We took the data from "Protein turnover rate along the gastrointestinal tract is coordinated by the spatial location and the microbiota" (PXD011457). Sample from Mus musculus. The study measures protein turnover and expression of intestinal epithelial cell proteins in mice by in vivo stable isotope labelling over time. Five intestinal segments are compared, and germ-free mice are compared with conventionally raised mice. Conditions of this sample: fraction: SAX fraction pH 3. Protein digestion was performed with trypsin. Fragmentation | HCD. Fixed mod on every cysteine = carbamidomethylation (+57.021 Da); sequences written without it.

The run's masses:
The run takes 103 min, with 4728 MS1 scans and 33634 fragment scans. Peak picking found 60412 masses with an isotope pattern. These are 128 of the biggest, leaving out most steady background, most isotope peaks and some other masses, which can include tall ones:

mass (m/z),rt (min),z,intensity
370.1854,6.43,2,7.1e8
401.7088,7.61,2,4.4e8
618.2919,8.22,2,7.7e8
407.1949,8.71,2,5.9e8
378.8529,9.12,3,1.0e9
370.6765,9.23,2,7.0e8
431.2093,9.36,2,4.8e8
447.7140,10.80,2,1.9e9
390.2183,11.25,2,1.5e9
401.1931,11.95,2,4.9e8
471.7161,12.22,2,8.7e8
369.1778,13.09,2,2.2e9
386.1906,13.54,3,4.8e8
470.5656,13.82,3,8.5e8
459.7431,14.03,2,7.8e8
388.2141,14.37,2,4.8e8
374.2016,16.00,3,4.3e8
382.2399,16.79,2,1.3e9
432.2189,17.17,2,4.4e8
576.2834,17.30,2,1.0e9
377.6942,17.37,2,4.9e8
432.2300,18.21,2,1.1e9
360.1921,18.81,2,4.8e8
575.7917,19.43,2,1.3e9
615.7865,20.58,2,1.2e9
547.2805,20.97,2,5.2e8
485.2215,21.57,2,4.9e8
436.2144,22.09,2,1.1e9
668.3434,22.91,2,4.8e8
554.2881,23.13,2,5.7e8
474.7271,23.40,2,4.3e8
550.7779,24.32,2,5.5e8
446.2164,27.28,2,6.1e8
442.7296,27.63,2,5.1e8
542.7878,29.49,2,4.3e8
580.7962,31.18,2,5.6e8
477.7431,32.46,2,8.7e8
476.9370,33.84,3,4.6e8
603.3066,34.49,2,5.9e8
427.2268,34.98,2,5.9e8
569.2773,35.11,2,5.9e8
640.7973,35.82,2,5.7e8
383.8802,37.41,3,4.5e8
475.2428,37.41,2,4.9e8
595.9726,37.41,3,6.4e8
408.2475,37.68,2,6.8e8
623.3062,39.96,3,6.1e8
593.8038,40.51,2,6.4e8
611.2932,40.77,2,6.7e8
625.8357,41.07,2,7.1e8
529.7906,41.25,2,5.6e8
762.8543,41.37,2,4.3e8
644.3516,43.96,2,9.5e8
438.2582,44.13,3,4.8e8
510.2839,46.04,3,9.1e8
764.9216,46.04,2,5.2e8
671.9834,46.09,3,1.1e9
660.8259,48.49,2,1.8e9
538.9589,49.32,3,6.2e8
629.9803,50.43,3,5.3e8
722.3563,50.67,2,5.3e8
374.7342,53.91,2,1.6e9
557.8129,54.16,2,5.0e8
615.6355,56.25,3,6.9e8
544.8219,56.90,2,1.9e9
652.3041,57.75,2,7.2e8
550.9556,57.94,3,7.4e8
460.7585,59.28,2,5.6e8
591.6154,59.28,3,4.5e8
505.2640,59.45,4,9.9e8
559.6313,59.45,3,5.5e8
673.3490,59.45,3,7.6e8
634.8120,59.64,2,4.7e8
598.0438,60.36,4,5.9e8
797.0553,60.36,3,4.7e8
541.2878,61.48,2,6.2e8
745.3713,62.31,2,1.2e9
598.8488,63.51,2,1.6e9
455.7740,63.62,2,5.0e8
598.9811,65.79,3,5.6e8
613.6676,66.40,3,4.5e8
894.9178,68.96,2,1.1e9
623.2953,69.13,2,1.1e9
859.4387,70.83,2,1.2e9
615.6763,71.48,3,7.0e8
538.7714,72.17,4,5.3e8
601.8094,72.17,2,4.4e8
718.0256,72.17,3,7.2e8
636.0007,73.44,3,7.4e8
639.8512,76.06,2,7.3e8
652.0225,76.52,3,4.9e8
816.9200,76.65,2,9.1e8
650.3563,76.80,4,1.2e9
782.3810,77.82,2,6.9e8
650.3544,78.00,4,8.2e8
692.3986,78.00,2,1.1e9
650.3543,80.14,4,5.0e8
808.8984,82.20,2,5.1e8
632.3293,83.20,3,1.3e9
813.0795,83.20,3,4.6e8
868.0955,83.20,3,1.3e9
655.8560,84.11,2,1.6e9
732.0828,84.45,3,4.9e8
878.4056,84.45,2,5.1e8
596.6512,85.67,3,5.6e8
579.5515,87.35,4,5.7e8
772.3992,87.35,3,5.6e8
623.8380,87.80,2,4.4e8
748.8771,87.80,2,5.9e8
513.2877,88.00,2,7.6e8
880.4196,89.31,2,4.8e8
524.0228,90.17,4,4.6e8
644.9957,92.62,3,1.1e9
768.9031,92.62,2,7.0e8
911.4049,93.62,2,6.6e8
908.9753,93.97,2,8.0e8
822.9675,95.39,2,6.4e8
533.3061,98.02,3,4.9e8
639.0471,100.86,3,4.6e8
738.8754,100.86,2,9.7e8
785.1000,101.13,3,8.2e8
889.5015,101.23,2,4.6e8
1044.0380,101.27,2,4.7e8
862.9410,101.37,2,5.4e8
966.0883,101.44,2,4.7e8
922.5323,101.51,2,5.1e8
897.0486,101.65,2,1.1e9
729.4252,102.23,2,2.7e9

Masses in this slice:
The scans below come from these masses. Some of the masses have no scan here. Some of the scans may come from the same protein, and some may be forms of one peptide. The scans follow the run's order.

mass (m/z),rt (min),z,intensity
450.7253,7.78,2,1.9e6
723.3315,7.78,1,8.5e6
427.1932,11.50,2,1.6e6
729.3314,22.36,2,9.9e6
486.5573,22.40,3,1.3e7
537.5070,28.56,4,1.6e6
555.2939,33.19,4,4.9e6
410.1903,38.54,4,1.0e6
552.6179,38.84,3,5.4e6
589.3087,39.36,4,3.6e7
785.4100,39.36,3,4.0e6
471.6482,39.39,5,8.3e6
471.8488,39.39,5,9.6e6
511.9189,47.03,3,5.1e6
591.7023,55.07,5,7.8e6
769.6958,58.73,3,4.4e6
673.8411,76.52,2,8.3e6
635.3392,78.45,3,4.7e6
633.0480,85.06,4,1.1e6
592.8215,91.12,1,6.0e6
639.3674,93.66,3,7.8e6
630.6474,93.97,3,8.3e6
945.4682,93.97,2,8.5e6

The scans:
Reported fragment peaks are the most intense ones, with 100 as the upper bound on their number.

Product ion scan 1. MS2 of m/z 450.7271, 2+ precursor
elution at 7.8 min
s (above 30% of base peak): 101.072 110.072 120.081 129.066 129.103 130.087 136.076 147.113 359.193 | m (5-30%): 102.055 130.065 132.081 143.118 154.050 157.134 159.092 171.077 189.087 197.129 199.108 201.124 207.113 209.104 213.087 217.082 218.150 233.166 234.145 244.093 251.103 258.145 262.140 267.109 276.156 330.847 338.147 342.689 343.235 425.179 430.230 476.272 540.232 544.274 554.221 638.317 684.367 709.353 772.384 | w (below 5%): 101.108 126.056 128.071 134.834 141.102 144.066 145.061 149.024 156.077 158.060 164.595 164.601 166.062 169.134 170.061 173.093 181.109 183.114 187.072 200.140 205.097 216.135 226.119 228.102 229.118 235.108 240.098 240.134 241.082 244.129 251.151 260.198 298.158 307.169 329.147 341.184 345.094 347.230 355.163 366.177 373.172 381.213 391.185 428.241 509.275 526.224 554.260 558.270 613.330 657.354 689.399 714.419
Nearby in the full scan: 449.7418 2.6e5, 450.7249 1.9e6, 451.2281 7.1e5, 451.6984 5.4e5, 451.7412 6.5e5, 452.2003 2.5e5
Identified fragments:
- y1 +K, 147.113
- y2 +D, 262.140
- y3 +P, 359.193
- y4 +A, 430.230
- y5 +N, 544.274
- y6 +I, 657.354
- y7 +D, 772.384
- b2 +GA, 129.066
- b3 +D, 244.093
- y1-H2O, 129.103
- y1-NH3, 130.087
- y2-H2O, 244.129
- y3-H2O, 341.184
- a2, 101.072
- imm. K, 101.108
Peptide: GADINAPDK (confidence 99%)
From: Myotrophin (Mtpn, P62774)

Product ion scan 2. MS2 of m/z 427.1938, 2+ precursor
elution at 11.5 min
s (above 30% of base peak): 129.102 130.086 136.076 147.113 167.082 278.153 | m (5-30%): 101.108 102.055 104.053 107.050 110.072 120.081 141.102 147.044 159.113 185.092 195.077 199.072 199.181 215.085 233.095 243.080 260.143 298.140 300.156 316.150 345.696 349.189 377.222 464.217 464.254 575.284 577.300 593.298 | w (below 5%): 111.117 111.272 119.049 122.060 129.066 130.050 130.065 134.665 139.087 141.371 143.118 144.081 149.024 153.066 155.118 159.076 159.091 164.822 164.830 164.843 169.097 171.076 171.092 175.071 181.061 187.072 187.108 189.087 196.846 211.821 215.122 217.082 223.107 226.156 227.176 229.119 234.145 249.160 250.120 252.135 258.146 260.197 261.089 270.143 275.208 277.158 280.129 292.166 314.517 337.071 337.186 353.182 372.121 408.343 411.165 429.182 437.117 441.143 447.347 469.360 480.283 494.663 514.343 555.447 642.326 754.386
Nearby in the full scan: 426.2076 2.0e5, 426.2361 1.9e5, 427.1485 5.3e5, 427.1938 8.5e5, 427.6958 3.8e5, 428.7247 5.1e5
Identified fragments:
- y1 +K, 147.113
- y2 +M, 278.153
- y3 +V, 377.222
- y4 +S, 464.254
- y5 +E, 593.298
- b2 +EM, 261.089
- y1-H2O, 129.102
- y1-NH3, 130.086
- y2-H2O, 260.143
- y5-H2O, 575.284
- b2-H2O, 243.080
- b3-H2O, 372.121
- a1, 102.055
- a2, 233.095
- int. ESV-H2O, 298.140
- int. ESV, 316.150
- imm. K, 101.108
- imm. M, 104.053
Peptide: EMESVMK (confidence 99%)
From: E3 ubiquitin-protein ligase UBR3 (Ubr3, Q5U430)

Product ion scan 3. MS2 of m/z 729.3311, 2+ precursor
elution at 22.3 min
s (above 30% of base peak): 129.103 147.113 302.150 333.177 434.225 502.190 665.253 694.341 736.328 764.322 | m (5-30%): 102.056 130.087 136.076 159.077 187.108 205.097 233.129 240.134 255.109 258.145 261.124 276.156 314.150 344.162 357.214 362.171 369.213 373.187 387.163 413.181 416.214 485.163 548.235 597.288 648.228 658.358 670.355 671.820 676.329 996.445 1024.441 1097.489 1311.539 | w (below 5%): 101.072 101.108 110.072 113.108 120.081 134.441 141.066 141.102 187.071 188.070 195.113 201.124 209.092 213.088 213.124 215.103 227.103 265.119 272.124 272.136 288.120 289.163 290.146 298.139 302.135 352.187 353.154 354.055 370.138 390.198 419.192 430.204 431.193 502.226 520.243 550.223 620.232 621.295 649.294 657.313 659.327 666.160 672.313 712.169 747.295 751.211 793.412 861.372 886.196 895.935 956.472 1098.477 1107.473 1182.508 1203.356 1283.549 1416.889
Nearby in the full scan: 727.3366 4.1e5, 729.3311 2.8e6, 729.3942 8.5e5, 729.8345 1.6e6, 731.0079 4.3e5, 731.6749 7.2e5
Identified fragments:
- y1 +K, 147.113
- y2 +E, 276.156
- y3 +G, 333.177
- y4 +T, 434.225
- y5 +Y, 597.288
- y6 +P, 694.341
- y7 +V, 793.412
- y8 +Y, 956.472
- y11²⁺ +RDD, 671.820
- b2 +DR, 272.136
- b3 +D, 387.163
- b4 +D, 502.190
- b5 +Y, 665.253
- b6 +V, 764.322
- b7 +P, 861.372
- b7²⁺, 431.193
- b8 +Y, 1024.441
- b10 +TG, 1182.508
- b11 +E, 1311.539
- y1-H2O, 129.103
- y1-NH3, 130.087
- y2-H2O, 258.145
- y4-H2O, 416.214
- y6-H2O, 676.329
- b2-NH3, 255.109
- b3-NH3, 370.138
- b4-NH3, 485.163
- b5-NH3, 648.228
- b6-NH3, 747.295
- b9-H2O, 1107.473
- a6, 736.328
- a8, 996.445
- a11, 1283.549
- int. TG-H2O, 141.066
- int. TG, 159.077
- int. GE, 187.071
- int. PY-CO, 233.129
- int. PY, 261.124
- int. YT, 265.119
- int. TGE, 288.120
- int. PYT-H2O, 344.162
- int. PYT, 362.171
- int. PYTG, 419.192
- int. PYTGE, 548.235
- int. RDDY, 550.223
- imm. K, 101.108
- imm. E, 102.056
- imm. Y, 136.076
Peptide: DRDDYVPYTGEK (confidence 99%)
From: Tropomodulin-3 (Tmod3, Q9JHJ0)

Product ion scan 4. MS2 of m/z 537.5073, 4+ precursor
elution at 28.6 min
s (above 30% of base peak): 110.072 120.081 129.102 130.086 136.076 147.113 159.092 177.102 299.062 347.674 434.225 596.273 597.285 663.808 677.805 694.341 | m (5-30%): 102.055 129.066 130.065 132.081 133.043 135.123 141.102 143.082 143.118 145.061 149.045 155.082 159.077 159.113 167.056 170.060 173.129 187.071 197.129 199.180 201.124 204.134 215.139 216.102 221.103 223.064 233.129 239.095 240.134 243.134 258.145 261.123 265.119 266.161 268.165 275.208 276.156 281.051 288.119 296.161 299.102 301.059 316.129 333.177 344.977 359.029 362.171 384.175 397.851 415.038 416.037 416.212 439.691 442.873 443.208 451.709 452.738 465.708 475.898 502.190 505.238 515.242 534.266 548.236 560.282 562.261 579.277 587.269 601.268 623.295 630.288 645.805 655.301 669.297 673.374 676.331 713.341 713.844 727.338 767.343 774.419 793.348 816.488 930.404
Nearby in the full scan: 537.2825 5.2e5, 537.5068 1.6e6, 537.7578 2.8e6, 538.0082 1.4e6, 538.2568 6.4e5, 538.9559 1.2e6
Compared with scan 3, this peptide measures about 689.35 Da heavier. Shared peaks include that scan's y1, y2, y3, y4, y5 and y6.
Identified fragments:
- y1 +K, 147.113
- y2 +E, 276.156
- y3 +G, 333.177
- y4 +T, 434.225
- y5 +Y, 597.285
- y6 +P, 694.341
- y6²⁺, 347.674
- b3 +[-17.0265]-QAL, 296.161
- b5 +EH, 562.261
- b10²⁺, 596.273
- b10³⁺, 397.851
- b11²⁺ +Y, 677.805
- b12²⁺ +V, 727.338
- y1-H2O, 129.102
- y1-NH3, 130.086
- y2-H2O, 258.145
- y4-H2O, 416.212
- y5-H2O, 579.277
- y6-H2O, 676.331
- b10-H2O²⁺, 587.269
- b11-NH3²⁺, 669.297
- a2, 155.082
- a3, 268.165
- a5, 534.266
- int. TG, 159.077
- int. GE, 187.071
- int. VP, 197.129
- int. LE-CO, 215.139
- int. PY-CO, 233.129
- int. LE, 243.134
- int. PY, 261.123
- int. YT, 265.119
- int. HK, 266.161
- int. TGE, 288.119
- int. PYT, 362.171
- int. DRDD, 502.190
- int. PYTGE, 548.236
- imm. E, 102.055
- imm. H, 110.072
- imm. Y, 136.076
Peptide: [-17.0265]-QALEHKDRDDYVPYTGEK (confidence 99%)
From: Tropomodulin-3 (Tmod3, Q9JHJ0)

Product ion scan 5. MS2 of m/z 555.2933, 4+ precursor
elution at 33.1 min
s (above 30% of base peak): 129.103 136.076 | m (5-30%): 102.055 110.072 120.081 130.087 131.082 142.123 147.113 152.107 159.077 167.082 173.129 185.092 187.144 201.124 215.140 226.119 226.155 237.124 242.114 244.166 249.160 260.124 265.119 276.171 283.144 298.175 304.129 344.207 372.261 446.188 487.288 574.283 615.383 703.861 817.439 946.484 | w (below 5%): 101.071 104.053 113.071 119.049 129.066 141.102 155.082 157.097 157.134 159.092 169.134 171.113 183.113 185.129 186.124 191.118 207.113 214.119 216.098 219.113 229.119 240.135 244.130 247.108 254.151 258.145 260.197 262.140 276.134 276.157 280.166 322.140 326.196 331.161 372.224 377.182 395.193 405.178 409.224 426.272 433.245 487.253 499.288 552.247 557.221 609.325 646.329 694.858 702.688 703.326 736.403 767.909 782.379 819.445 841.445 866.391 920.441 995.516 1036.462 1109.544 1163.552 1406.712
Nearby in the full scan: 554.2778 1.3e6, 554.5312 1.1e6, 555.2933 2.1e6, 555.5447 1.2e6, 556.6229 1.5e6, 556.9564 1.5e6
Identified fragments:
- y1 +K, 147.113
- y2 +P, 244.166
- y3 +K, 372.261
- y4 +D, 487.288
- y5 +K, 615.383
- y7 +SD, 817.439
- y7²⁺, 409.224
- y8 +E, 946.484
- y9 +Y, 1109.544
- y12 +PSL, 1406.712
- y12²⁺, 703.861
- y13²⁺ +K, 767.909
- y14²⁺ +F, 841.445
- y16⁴⁺ +TY, 487.253
- b2 +IT, 215.140
- b9, 995.516
- y1-H2O, 129.103
- y1-NH3, 130.087
- y2-H2O, 226.155
- y11-H2O²⁺, 646.329
- y12-H2O²⁺, 694.858
- b3-H2O, 254.151
- a2, 187.144
- int. TGT-H2O, 242.114
- int. TGT, 260.124
- int. PSL-H2O, 280.166
- int. PSL, 298.175
- int. GTY-H2O, 304.129
- int. GTY, 322.140
- int. SDK, 331.161
- int. KDK, 372.224
- int. KPSL, 426.272
- int. SDKD, 446.188
- imm. E, 102.055
- imm. F, 120.081
- imm. Y, 136.076
Peptide: ITGTYFKPSLYESDKDKPK as its M+1 isotope (confidence 99%)
From: Alsin (Als2, Q920R0)

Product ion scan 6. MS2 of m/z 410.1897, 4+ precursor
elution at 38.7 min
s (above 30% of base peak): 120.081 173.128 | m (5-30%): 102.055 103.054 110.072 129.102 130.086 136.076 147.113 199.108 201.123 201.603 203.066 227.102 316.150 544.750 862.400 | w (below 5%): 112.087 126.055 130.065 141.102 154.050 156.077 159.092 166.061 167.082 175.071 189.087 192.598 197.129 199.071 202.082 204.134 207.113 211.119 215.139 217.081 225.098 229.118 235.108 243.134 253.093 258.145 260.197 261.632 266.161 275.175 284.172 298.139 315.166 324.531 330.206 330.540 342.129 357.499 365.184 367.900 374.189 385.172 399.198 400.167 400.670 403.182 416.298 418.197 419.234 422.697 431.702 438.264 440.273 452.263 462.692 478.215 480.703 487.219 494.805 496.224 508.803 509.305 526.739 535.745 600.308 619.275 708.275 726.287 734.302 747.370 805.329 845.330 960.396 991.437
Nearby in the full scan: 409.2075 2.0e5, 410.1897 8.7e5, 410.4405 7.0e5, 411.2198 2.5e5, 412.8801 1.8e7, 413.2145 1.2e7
Identified fragments:
- y1 +K, 147.113
- y2 +H, 284.172
- y3 +R, 440.273
- y4 +C, 600.308
- y5 +F, 747.370
- y5²⁺, 374.189
- y6 +D, 862.400
- y6²⁺, 431.702
- y7 +E, 991.437
- y7²⁺, 496.224
- y8²⁺ +P, 544.750
- b2 +SL, 201.123
- b3 +D, 316.150
- b4 +S, 403.182
- y1-H2O, 129.102
- y1-NH3, 130.086
- y2-H2O, 266.161
- y6-H2O²⁺, 422.697
- y7-H2O²⁺, 487.219
- y8-H2O²⁺, 535.745
- b3-H2O, 298.139
- b4-H2O, 385.172
- a2, 173.128
- int. DS-CO, 175.071
- int. PE-CO, 199.108
- int. DS, 203.066
- int. SF-CO, 207.113
- int. PE, 227.102
- int. LD, 229.118
- int. SF, 235.108
- int. PED, 342.129
- int. PEDFCR, 805.329
- imm. E, 102.055
- imm. H, 110.072
- imm. R-NH3, 112.087
- imm. F, 120.081
Peptide: SLDSFPEDFCRHK (confidence 99%)
From: N-terminal kinase-like protein (Scyl1, Q9EQC5)

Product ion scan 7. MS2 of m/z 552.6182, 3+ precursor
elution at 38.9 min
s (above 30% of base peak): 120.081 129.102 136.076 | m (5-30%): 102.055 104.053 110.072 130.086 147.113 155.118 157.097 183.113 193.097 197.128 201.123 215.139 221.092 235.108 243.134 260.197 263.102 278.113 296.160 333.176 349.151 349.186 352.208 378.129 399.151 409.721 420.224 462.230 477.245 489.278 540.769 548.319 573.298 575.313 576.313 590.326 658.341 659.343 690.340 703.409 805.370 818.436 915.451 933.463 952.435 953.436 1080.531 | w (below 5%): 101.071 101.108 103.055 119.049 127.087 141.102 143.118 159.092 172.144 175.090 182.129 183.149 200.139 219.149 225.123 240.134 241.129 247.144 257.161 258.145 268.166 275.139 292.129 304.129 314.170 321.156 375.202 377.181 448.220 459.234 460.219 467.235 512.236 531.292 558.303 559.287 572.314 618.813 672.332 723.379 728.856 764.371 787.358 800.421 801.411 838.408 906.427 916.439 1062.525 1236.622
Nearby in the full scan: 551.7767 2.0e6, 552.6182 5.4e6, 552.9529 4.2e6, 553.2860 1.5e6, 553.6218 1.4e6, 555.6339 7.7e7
Identified fragments:
- y1 +K, 147.113
- y3 +GE, 333.176
- y4 +R, 489.278
- y5 +T, 590.326
- y6 +I, 703.409
- y6²⁺, 352.208
- y7 +D, 818.436
- y7²⁺, 409.721
- y8 +D, 933.463
- y8²⁺, 467.235
- y9 +F, 1080.531
- y9²⁺, 540.769
- y11 +GV, 1236.622
- y11²⁺, 618.813
- y13²⁺ +GY, 728.856
- y14²⁺ +A, 764.371
- b2 +KA, 200.139
- b3 +G, 257.161
- b4 +Y, 420.224
- b5 +G, 477.245
- b6 +V, 576.313
- b7 +F, 723.379
- b8 +D, 838.408
- b9 +D, 953.436
- y1-H2O, 129.102
- y1-NH3, 130.086
- y2-H2O, 258.145
- y5-H2O, 572.314
- y5-NH3, 573.298
- y7-H2O, 800.421
- y7-NH3, 801.411
- y8-H2O, 915.451
- y8-NH3, 916.439
- y9-H2O, 1062.525
- b2-H2O, 182.129
- b2-NH3, 183.113
- b3-NH3, 240.134
- b3-H2O²⁺, 120.081
- b5-H2O, 459.234
- b5-NH3, 460.219
- b6-H2O, 558.303
- b6-NH3, 559.287
- a1, 101.108
- a2, 172.144
- a6, 548.319
- int. GV, 157.097
- int. GY-CO, 193.097
- int. IT-H2O, 197.128
- int. IT, 215.139
- int. VF-CO, 219.149
- int. GY, 221.092
- int. FD-CO, 235.108
- int. VF, 247.144
- int. FD, 263.102
- int. GYG, 278.113
- int. AGY, 292.129
- int. AGYG, 349.151
- int. GYGV, 377.181
- int. FDD, 378.129
- imm. E, 102.055
- imm. Y, 136.076
Peptide: KAGYGVFDDITRGEK (confidence 99%)
From: Alsin (Als2, Q920R0)

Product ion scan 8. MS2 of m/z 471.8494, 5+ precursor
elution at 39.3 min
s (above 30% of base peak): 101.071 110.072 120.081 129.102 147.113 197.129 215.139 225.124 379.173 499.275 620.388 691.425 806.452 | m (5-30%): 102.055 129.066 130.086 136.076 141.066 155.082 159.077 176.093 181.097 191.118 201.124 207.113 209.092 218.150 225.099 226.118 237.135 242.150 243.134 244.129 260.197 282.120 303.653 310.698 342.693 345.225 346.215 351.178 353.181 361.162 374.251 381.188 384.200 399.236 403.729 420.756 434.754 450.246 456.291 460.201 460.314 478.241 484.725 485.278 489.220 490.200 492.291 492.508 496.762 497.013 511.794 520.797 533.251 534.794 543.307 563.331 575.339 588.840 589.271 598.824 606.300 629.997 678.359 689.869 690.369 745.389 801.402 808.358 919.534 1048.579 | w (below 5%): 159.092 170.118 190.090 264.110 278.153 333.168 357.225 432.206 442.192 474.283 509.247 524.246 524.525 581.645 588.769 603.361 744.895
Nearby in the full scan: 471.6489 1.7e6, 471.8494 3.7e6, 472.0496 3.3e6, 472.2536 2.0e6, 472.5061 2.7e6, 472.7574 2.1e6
Identified fragments:
- y1 +K, 147.113
- y2 +A, 218.150
- y3 +R, 374.251
- y5 +FV, 620.388
- y5²⁺, 310.698
- y6 +A, 691.425
- y6²⁺, 346.215
- y7 +D, 806.452
- y7²⁺, 403.729
- y8 +I, 919.534
- y9 +E, 1048.579
- y10²⁺ +K, 588.840
- y12²⁺ +SD, 689.869
- y15³⁺ +HVQ, 581.645
- b2 +EL, 243.134
- y1-H2O, 129.102
- y1-NH3, 130.086
- y2-NH3, 201.124
- y3-NH3, 357.225
- y4-NH3, 456.291
- y5-NH3, 603.361
- y13-H2O²⁺, 744.895
- y13-NH3²⁺, 745.389
- b2-H2O, 225.124
- b3-H2O, 353.181
- a1, 102.055
- a2, 215.139
- int. GSH-H2O, 264.110
- int. GSH, 282.120
- int. PGSH, 379.173
- int. GSHV, 381.188
- int. SDKE, 460.201
- int. AFVR, 474.283
- int. PGSHV, 478.241
- int. PGSHVQ, 606.300
- imm. Q, 101.071
- imm. H, 110.072
- imm. F, 120.081
- y12²⁺ iso1, 690.369
Peptide: ELQPGSHVQSDKEIDAFVRAK as its M+1 isotope (confidence 99%)
From: Choline dehydrogenase, mitochondrial (Chdh, Q8BJ64)

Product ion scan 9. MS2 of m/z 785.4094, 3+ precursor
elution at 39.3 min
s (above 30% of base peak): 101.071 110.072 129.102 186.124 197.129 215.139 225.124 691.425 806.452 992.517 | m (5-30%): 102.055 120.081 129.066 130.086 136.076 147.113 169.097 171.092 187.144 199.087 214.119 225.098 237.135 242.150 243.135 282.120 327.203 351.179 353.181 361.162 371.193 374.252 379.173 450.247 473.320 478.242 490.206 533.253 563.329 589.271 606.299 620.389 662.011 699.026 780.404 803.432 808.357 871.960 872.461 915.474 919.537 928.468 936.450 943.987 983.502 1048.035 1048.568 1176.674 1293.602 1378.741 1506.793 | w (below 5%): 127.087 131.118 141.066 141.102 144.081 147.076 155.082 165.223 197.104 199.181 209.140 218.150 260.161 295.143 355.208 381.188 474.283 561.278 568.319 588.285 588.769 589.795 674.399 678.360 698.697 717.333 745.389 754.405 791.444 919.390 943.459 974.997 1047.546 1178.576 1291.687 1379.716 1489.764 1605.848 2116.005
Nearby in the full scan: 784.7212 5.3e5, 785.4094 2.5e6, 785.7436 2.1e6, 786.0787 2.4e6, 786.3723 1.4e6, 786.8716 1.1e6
Identified fragments:
- y1 +K, 147.113
- y2 +A, 218.150
- y3 +R, 374.252
- y4 +V, 473.320
- y5 +F, 620.389
- y6 +A, 691.425
- y7 +D, 806.452
- y8 +I, 919.537
- y10 +KE, 1176.674
- y12 +SD, 1378.741
- y13 +Q, 1506.793
- y14 +V, 1605.848
- y14²⁺, 803.432
- y15²⁺ +H, 871.960
- y16²⁺ +S, 915.474
- y17²⁺ +G, 943.987
- y18²⁺ +P, 992.517
- y18³⁺, 662.011
- b2 +EL, 243.135
- b3 +Q, 371.193
- y1-H2O, 129.102
- y1-NH3, 130.086
- y6-NH3, 674.399
- y13-NH3, 1489.764
- y13-NH3²⁺, 745.389
- y18-H2O²⁺, 983.502
- y19-H2O²⁺, 1047.546
- y19-NH3²⁺, 1048.035
- b2-H2O, 225.124
- b3-H2O, 353.181
- a1, 102.055
- a2, 215.139
- int. PG-CO, 127.087
- int. PG, 155.082
- int. SH-CO, 197.104
- int. HV-CO, 209.140
- int. SH, 225.098
- int. HV, 237.135
- int. LQ, 242.150
- int. GSH, 282.120
- int. PGSH, 379.173
- int. GSHV, 381.188
- int. AFVR, 474.283
- int. PGSHV, 478.242
- int. PGSHVQ, 606.299
- imm. Q, 101.071
- imm. H, 110.072
- imm. F, 120.081
- y15²⁺ iso1, 872.461
Peptide: ELQPGSHVQSDKEIDAFVRAK (confidence 99%)
From: Choline dehydrogenase, mitochondrial (Chdh, Q8BJ64)

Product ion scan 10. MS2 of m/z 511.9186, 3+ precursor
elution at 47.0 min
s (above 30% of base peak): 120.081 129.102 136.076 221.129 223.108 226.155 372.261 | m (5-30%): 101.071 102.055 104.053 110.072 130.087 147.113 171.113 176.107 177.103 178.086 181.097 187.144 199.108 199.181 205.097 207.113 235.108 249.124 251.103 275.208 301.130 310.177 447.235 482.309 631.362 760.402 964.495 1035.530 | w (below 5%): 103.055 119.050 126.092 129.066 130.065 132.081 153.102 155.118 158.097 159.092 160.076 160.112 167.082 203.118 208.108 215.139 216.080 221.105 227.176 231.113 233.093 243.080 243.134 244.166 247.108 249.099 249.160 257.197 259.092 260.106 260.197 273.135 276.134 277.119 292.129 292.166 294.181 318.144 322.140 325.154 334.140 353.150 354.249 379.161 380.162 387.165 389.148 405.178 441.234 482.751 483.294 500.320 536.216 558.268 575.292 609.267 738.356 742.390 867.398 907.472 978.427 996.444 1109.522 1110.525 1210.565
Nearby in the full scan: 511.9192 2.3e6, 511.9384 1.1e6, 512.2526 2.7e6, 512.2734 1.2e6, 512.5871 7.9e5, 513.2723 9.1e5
Identified fragments:
- y1 +K, 147.113
- y2 +K, 275.208
- y3 +P, 372.261
- y4 +Q, 500.320
- y5 +M, 631.362
- y6 +E, 760.402
- y7 +F, 907.472
- y8 +G, 964.495
- y8²⁺, 482.751
- y9 +A, 1035.530
- b2 +TF, 249.124
- y1-H2O, 129.102
- y1-NH3, 130.087
- y2-H2O, 257.197
- y3-H2O, 354.249
- y4-H2O, 482.309
- y4-NH3, 483.294
- y6-H2O, 742.390
- b2-H2O, 231.113
- b3-H2O, 318.144
- b6-H2O, 609.267
- a2, 221.129
- int. AG, 129.066
- int. GF-CO, 177.103
- int. GF, 205.097
- int. FS-CO, 207.113
- int. SY-CO, 223.108
- int. PK, 226.155
- int. SY-H2O, 233.093
- int. FS, 235.108
- int. SY, 251.103
- int. MQ, 260.106
- int. AGF, 276.134
- int. FE, 277.119
- int. YAG, 292.129
- int. SYA, 322.140
- int. GFE, 334.140
- int. SYAG, 379.161
- int. EMQ, 389.148
- int. AGFE, 405.178
- int. FEMQ, 536.216
- imm. Q, 101.071
- imm. E, 102.055
- imm. M, 104.053
- imm. F, 120.081
- imm. Y, 136.076
Peptide: TFSYAGFEMQPKK (confidence 99%)
From: T-complex protein 1 subunit eta (Cct7, P80313)
Probable second peptide in the scan: IIPTLEEYQHYK [z=3] - b2 227.176, y2 310.177, y3 447.235, y4 575.292, y5 738.356, y6 867.398, y7 996.444, y8 1109.522

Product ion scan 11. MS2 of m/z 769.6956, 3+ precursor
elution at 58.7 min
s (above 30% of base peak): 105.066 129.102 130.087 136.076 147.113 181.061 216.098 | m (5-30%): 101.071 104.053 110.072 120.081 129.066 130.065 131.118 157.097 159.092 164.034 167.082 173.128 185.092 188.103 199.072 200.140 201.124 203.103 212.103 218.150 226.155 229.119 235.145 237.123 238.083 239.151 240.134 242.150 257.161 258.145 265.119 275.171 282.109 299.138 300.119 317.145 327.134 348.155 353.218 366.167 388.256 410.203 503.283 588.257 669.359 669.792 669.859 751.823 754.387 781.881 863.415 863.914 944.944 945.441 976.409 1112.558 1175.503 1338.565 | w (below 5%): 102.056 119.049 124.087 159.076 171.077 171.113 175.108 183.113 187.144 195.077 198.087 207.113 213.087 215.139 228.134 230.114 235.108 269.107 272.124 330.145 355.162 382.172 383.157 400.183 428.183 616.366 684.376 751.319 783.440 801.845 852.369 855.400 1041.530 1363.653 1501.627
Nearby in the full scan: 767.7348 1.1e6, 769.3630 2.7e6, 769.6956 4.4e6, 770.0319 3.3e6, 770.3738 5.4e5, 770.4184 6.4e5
Identified fragments:
- y1 +K, 147.113
- y2 +Q, 275.171
- y3 +L, 388.256
- y4 +D, 503.283
- y5 +L, 616.366
- y10, 1363.653
- y12²⁺ +AQ, 781.881
- y13²⁺ +Y, 863.415
- y14²⁺ +Y, 944.944
- b2 +SQ, 216.098
- b3 +T, 317.145
- y1-H2O, 129.102
- y1-NH3, 130.087
- y2-H2O, 257.161
- y2-NH3, 258.145
- b2-H2O, 198.087
- b2-NH3, 199.072
- b3-H2O, 299.138
- b3-NH3, 300.119
- b4-H2O, 400.183
- a2, 188.103
- int. TTY-H2O, 348.155
- int. TTY, 366.167
- int. TYY, 428.183
- imm. Q, 101.071
- imm. M, 104.053
- imm. H, 110.072
- imm. Y, 136.076
- y13²⁺ iso1, 863.914
- y14²⁺ iso1, 945.441
Peptide: SQTTYYAQCYRHMLDLQK as its M+1 isotope (confidence 99%)
From: Endophilin-B2 (Sh3glb2, Q8R3V5)

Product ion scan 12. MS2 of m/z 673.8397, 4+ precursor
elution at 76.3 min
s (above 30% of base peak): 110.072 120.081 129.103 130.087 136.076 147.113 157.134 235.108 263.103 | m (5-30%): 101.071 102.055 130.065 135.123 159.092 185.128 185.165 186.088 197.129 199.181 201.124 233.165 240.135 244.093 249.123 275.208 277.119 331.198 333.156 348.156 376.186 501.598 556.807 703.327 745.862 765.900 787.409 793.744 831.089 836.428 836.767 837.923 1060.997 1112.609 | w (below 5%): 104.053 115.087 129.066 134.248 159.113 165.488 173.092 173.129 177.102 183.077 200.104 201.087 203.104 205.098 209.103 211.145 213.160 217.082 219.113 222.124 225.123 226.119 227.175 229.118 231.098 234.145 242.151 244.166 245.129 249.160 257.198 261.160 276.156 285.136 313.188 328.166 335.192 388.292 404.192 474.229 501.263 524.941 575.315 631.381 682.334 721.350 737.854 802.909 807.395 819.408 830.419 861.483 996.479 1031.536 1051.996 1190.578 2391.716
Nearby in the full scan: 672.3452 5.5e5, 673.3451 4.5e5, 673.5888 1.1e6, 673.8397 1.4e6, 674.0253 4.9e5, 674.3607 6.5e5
Identified fragments:
- y1 +K, 147.113
- y3 +ST, 335.192
- y8, 861.483
- y13³⁺, 501.263
- y14³⁺ +A, 524.941
- b2 +FG, 205.098
- b3 +Q, 333.156
- b4 +A, 404.192
- b11, 1190.578
- b13²⁺ +HF, 737.854
- y1-H2O, 129.103
- y1-NH3, 130.087
- y3-H2O²⁺, 159.092
- a2, 177.102
- imm. Q, 101.071
- imm. E, 102.055
- imm. H, 110.072
- imm. F, 120.081
- y13³⁺ iso1, 501.598
Peptide: FGQAEKTELDAHFENLLARADSTK as its M+1 isotope (confidence 75%); or FGQAEKTELDAHFEN[+0.9840]LLARADSTK (confidence 10%)
From: Endophilin-B2 (Sh3glb2, Q8R3V5)

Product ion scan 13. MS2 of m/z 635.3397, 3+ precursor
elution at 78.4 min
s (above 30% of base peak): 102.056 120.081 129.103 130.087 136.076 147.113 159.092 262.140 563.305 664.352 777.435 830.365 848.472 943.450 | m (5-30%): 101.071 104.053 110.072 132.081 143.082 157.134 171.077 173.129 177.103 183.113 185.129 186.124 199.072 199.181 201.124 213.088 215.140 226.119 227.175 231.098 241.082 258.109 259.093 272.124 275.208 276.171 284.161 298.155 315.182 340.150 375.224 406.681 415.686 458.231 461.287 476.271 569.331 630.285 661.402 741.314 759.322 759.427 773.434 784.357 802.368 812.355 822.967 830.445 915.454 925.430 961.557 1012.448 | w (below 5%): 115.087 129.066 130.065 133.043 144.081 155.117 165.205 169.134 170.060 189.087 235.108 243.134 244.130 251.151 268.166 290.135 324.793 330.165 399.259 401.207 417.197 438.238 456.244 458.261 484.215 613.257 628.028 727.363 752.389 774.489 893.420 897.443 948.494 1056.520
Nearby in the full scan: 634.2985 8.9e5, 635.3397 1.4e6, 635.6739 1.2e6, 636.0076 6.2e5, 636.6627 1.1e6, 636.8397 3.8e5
Identified fragments:
- y1 +K, 147.113
- y2 +D, 262.140
- y3 +L, 375.224
- y4 +T, 476.271
- y5 +S, 563.305
- y6 +T, 664.352
- y7 +L, 777.435
- y8 +A, 848.472
- y9 +L, 961.557
- b6, 759.322
- b7 +A, 830.365
- b7²⁺, 415.686
- b8 +I, 943.450
- y1-H2O, 129.103
- y1-NH3, 130.087
- y2-H2O, 244.130
- y4-H2O, 458.261
- y7-H2O, 759.427
- b2-H2O, 199.072
- b4-H2O, 484.215
- b5-H2O, 613.257
- b6-H2O, 741.314
- b7-H2O, 812.355
- b7-H2O²⁺, 406.681
- b8-H2O, 925.430
- a1, 102.056
- a2, 189.087
- a7, 802.368
- a8, 915.454
- int. AI-CO, 157.134
- int. AI, 185.129
- int. IL-CO, 199.181
- int. LT, 215.140
- int. IL, 227.175
- int. EQ, 258.109
- int. TST-H2O, 272.124
- int. TST, 290.135
- int. TLD, 330.165
- int. LALT, 399.259
- int. STLD, 417.197
- imm. Q, 101.071
Peptide: ESEREQAILALTSTLDK (confidence 99%)
From: Protein OS-9 (Os9, Q8K2C7)

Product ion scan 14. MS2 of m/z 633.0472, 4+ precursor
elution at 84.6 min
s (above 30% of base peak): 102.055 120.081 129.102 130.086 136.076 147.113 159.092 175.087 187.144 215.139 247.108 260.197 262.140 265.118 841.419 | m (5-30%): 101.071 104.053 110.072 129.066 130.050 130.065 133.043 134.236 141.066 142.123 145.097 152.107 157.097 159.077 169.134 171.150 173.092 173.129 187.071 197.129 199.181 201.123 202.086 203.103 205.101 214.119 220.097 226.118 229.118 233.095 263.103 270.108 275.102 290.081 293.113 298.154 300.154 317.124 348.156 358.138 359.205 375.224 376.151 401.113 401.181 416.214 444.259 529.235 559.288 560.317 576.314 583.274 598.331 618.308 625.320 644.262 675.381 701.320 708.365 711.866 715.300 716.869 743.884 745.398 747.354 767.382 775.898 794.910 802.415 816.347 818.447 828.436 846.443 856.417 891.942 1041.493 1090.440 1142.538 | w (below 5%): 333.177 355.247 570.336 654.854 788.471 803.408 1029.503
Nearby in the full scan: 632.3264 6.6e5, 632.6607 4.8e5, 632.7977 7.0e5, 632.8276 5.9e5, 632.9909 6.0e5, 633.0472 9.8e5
Identified fragments: none made
Peptide: no peptide assigned

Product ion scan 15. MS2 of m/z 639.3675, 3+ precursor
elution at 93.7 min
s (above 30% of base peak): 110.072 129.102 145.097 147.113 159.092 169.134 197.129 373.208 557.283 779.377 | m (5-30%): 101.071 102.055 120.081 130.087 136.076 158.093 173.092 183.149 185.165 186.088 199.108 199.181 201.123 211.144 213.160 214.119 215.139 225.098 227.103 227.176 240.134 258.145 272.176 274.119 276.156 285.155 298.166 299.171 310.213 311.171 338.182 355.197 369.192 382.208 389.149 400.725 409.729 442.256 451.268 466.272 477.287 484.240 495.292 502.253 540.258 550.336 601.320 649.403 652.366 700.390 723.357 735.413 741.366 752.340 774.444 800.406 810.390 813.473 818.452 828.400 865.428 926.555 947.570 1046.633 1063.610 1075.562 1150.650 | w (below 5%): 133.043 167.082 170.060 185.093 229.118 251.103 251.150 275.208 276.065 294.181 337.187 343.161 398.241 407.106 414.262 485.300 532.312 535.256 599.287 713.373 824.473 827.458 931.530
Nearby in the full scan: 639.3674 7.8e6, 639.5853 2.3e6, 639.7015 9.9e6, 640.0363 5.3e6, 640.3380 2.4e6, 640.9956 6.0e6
Identified fragments:
- y1 +K, 147.113
- y2 +E, 276.156
- y3 +P, 373.208
- y4 +E, 502.253
- y5 +V, 601.320
- y6 +V, 700.390
- y7 +L, 813.473
- y8 +L, 926.555
- y9 +H, 1063.610
- y9²⁺, 532.312
- y10 +S, 1150.650
- y14²⁺, 774.444
- b2 +TA, 173.092
- y1-H2O, 129.102
- y1-NH3, 130.087
- y2-H2O, 258.145
- y3-H2O, 355.197
- y4-H2O, 484.240
- a2, 145.097
- int. VNA, 285.155
- int. NAL, 299.171
- int. PVN, 311.171
- int. SHL, 338.182
- int. APVN, 382.208
- int. VNAL, 398.241
- int. SHLL, 451.268
- int. PVNAL, 495.292
- imm. E, 102.055
- imm. H, 110.072
Peptide: TAPVNALVSHLLVVEPEK (confidence 99%)
From: Steroid hormone receptor ERR1 (Esrra, O08580)

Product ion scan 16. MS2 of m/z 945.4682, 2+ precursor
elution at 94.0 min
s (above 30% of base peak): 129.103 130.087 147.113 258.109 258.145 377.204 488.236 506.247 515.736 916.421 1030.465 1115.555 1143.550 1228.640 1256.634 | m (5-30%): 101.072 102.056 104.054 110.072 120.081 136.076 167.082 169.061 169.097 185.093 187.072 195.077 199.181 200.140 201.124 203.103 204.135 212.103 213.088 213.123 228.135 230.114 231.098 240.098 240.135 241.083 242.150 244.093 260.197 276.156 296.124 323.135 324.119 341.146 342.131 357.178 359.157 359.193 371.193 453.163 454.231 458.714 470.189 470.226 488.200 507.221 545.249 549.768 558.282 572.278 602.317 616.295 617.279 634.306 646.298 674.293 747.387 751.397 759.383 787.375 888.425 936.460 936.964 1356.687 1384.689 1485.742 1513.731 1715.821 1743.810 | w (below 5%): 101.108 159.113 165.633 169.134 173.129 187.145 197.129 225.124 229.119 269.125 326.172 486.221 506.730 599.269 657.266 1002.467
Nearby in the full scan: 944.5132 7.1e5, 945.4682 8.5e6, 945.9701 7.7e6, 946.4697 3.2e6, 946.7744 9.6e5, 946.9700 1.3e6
Identified fragments:
- y1 +K, 147.113
- y2 +E, 276.156
- y3 +T, 377.204
- y4 +E, 506.247
- y5 +Q, 634.306
- y6 +I, 747.387
- y12²⁺, 751.397
- b5, 545.249
- b6 +E, 674.293
- b7 +L, 787.375
- b8 +E, 916.421
- b8²⁺, 458.714
- b9 +N, 1030.465
- b9²⁺, 515.736
- b10 +I, 1143.550
- b10²⁺, 572.278
- b11 +I, 1256.634
- b12 +Q, 1384.689
- b13 +E, 1513.731
- b15 +TE, 1743.810
- y1-H2O, 129.103
- y1-NH3, 130.087
- y2-H2O, 258.145
- y3-H2O, 359.193
- y4-H2O, 488.236
- y5-H2O, 616.295
- y5-NH3, 617.279
- b6-NH3, 657.266
- b9-H2O²⁺, 506.730
- b9-NH3²⁺, 507.221
- a2, 101.072
- a6, 646.298
- a7, 759.383
- a8, 888.425
- a9, 1002.467
- a10, 1115.555
- a11, 1228.640
- a12, 1356.687
- a13, 1485.742
- a15, 1715.821
- precursor-H2O²⁺, 936.460
- precursor-NH3²⁺, 936.964
- int. NI-CO, 200.140
- int. ET-CO, 203.103
- int. ET-H2O, 213.088
- int. NI, 228.135
- int. QE-CO, 230.114
- int. ET, 231.098
- int. QE-H2O, 240.098
- int. IQ, 242.150
- int. EN, 244.093
- int. QE, 258.109
- int. QET-H2O, 341.146
- int. LEN, 357.178
- int. QET, 359.157
- int. IQE, 371.193
- int. ELEN, 486.221
- int. QETE, 488.200
- imm. K, 101.108
- imm. E, 102.056
- imm. M, 104.054
Peptide: AGMERELENIIQETEK (confidence 98%)
From: Protein OS-9 (Os9, Q8K2C7)

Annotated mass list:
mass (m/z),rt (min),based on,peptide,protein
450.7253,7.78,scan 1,GADINAPDK,Mtpn
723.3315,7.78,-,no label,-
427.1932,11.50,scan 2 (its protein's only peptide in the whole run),EMESVMK,Ubr3 (rests on one peptide)
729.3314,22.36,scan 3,DRDDYVPYTGEK,Tmod3
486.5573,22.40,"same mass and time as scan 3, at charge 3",DRDDYVPYTGEK,Tmod3
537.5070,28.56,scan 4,[-17.0265]-QALEHKDRDDYVPYTGEK,Tmod3
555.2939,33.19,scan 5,ITGTYFKPSLYESDKDKPK as its M+1 isotope,Als2
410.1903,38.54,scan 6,SLDSFPEDFCRHK,Scyl1
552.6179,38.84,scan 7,KAGYGVFDDITRGEK,Als2
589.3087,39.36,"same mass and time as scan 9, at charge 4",ELQPGSHVQSDKEIDAFVRAK,Chdh
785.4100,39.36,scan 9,ELQPGSHVQSDKEIDAFVRAK,Chdh
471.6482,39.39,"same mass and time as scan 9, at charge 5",ELQPGSHVQSDKEIDAFVRAK,Chdh
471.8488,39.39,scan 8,ELQPGSHVQSDKEIDAFVRAK as its M+1 isotope,Chdh
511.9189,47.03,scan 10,TFSYAGFEMQPKK,Cct7
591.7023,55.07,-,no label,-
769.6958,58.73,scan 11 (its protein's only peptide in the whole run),SQTTYYAQCYRHMLDLQK as its M+1 isotope,Sh3glb2 (rests on one peptide)
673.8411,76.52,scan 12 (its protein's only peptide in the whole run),FGQAEKTELDAHFENLLARADSTK as its M+1 isotope (uncertain),Sh3glb2 (rests on one peptide)
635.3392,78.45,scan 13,ESEREQAILALTSTLDK,Os9
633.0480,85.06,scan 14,no label,-
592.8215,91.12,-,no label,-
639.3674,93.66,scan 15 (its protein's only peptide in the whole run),TAPVNALVSHLLVVEPEK,Esrra (rests on one peptide)
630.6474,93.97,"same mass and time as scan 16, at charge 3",AGMERELENIIQETEK,Os9
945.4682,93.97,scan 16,AGMERELENIIQETEK,Os9

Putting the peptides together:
- Scans 3 and 4: 2 peptides of Tropomodulin-3 (Tmod3, Q9JHJ0). These scans cover residues 76-93 of its 352 residues.
- Scans 5 and 7: 2 peptides of Alsin (Als2, Q920R0). These scans cover residues 1154-1168 and 1253-1271 of its 1651 residues.
- Scans 11 and 12: 2 peptides of Endophilin-B2 (Sh3glb2, Q8R3V5). These scans cover residues 27-50 and 259-276 of its 400 residues.
- Scans 13 and 16: 2 peptides of Protein OS-9 (Os9, Q8K2C7). These scans cover residues 463-478 and 488-504 of its 672 residues.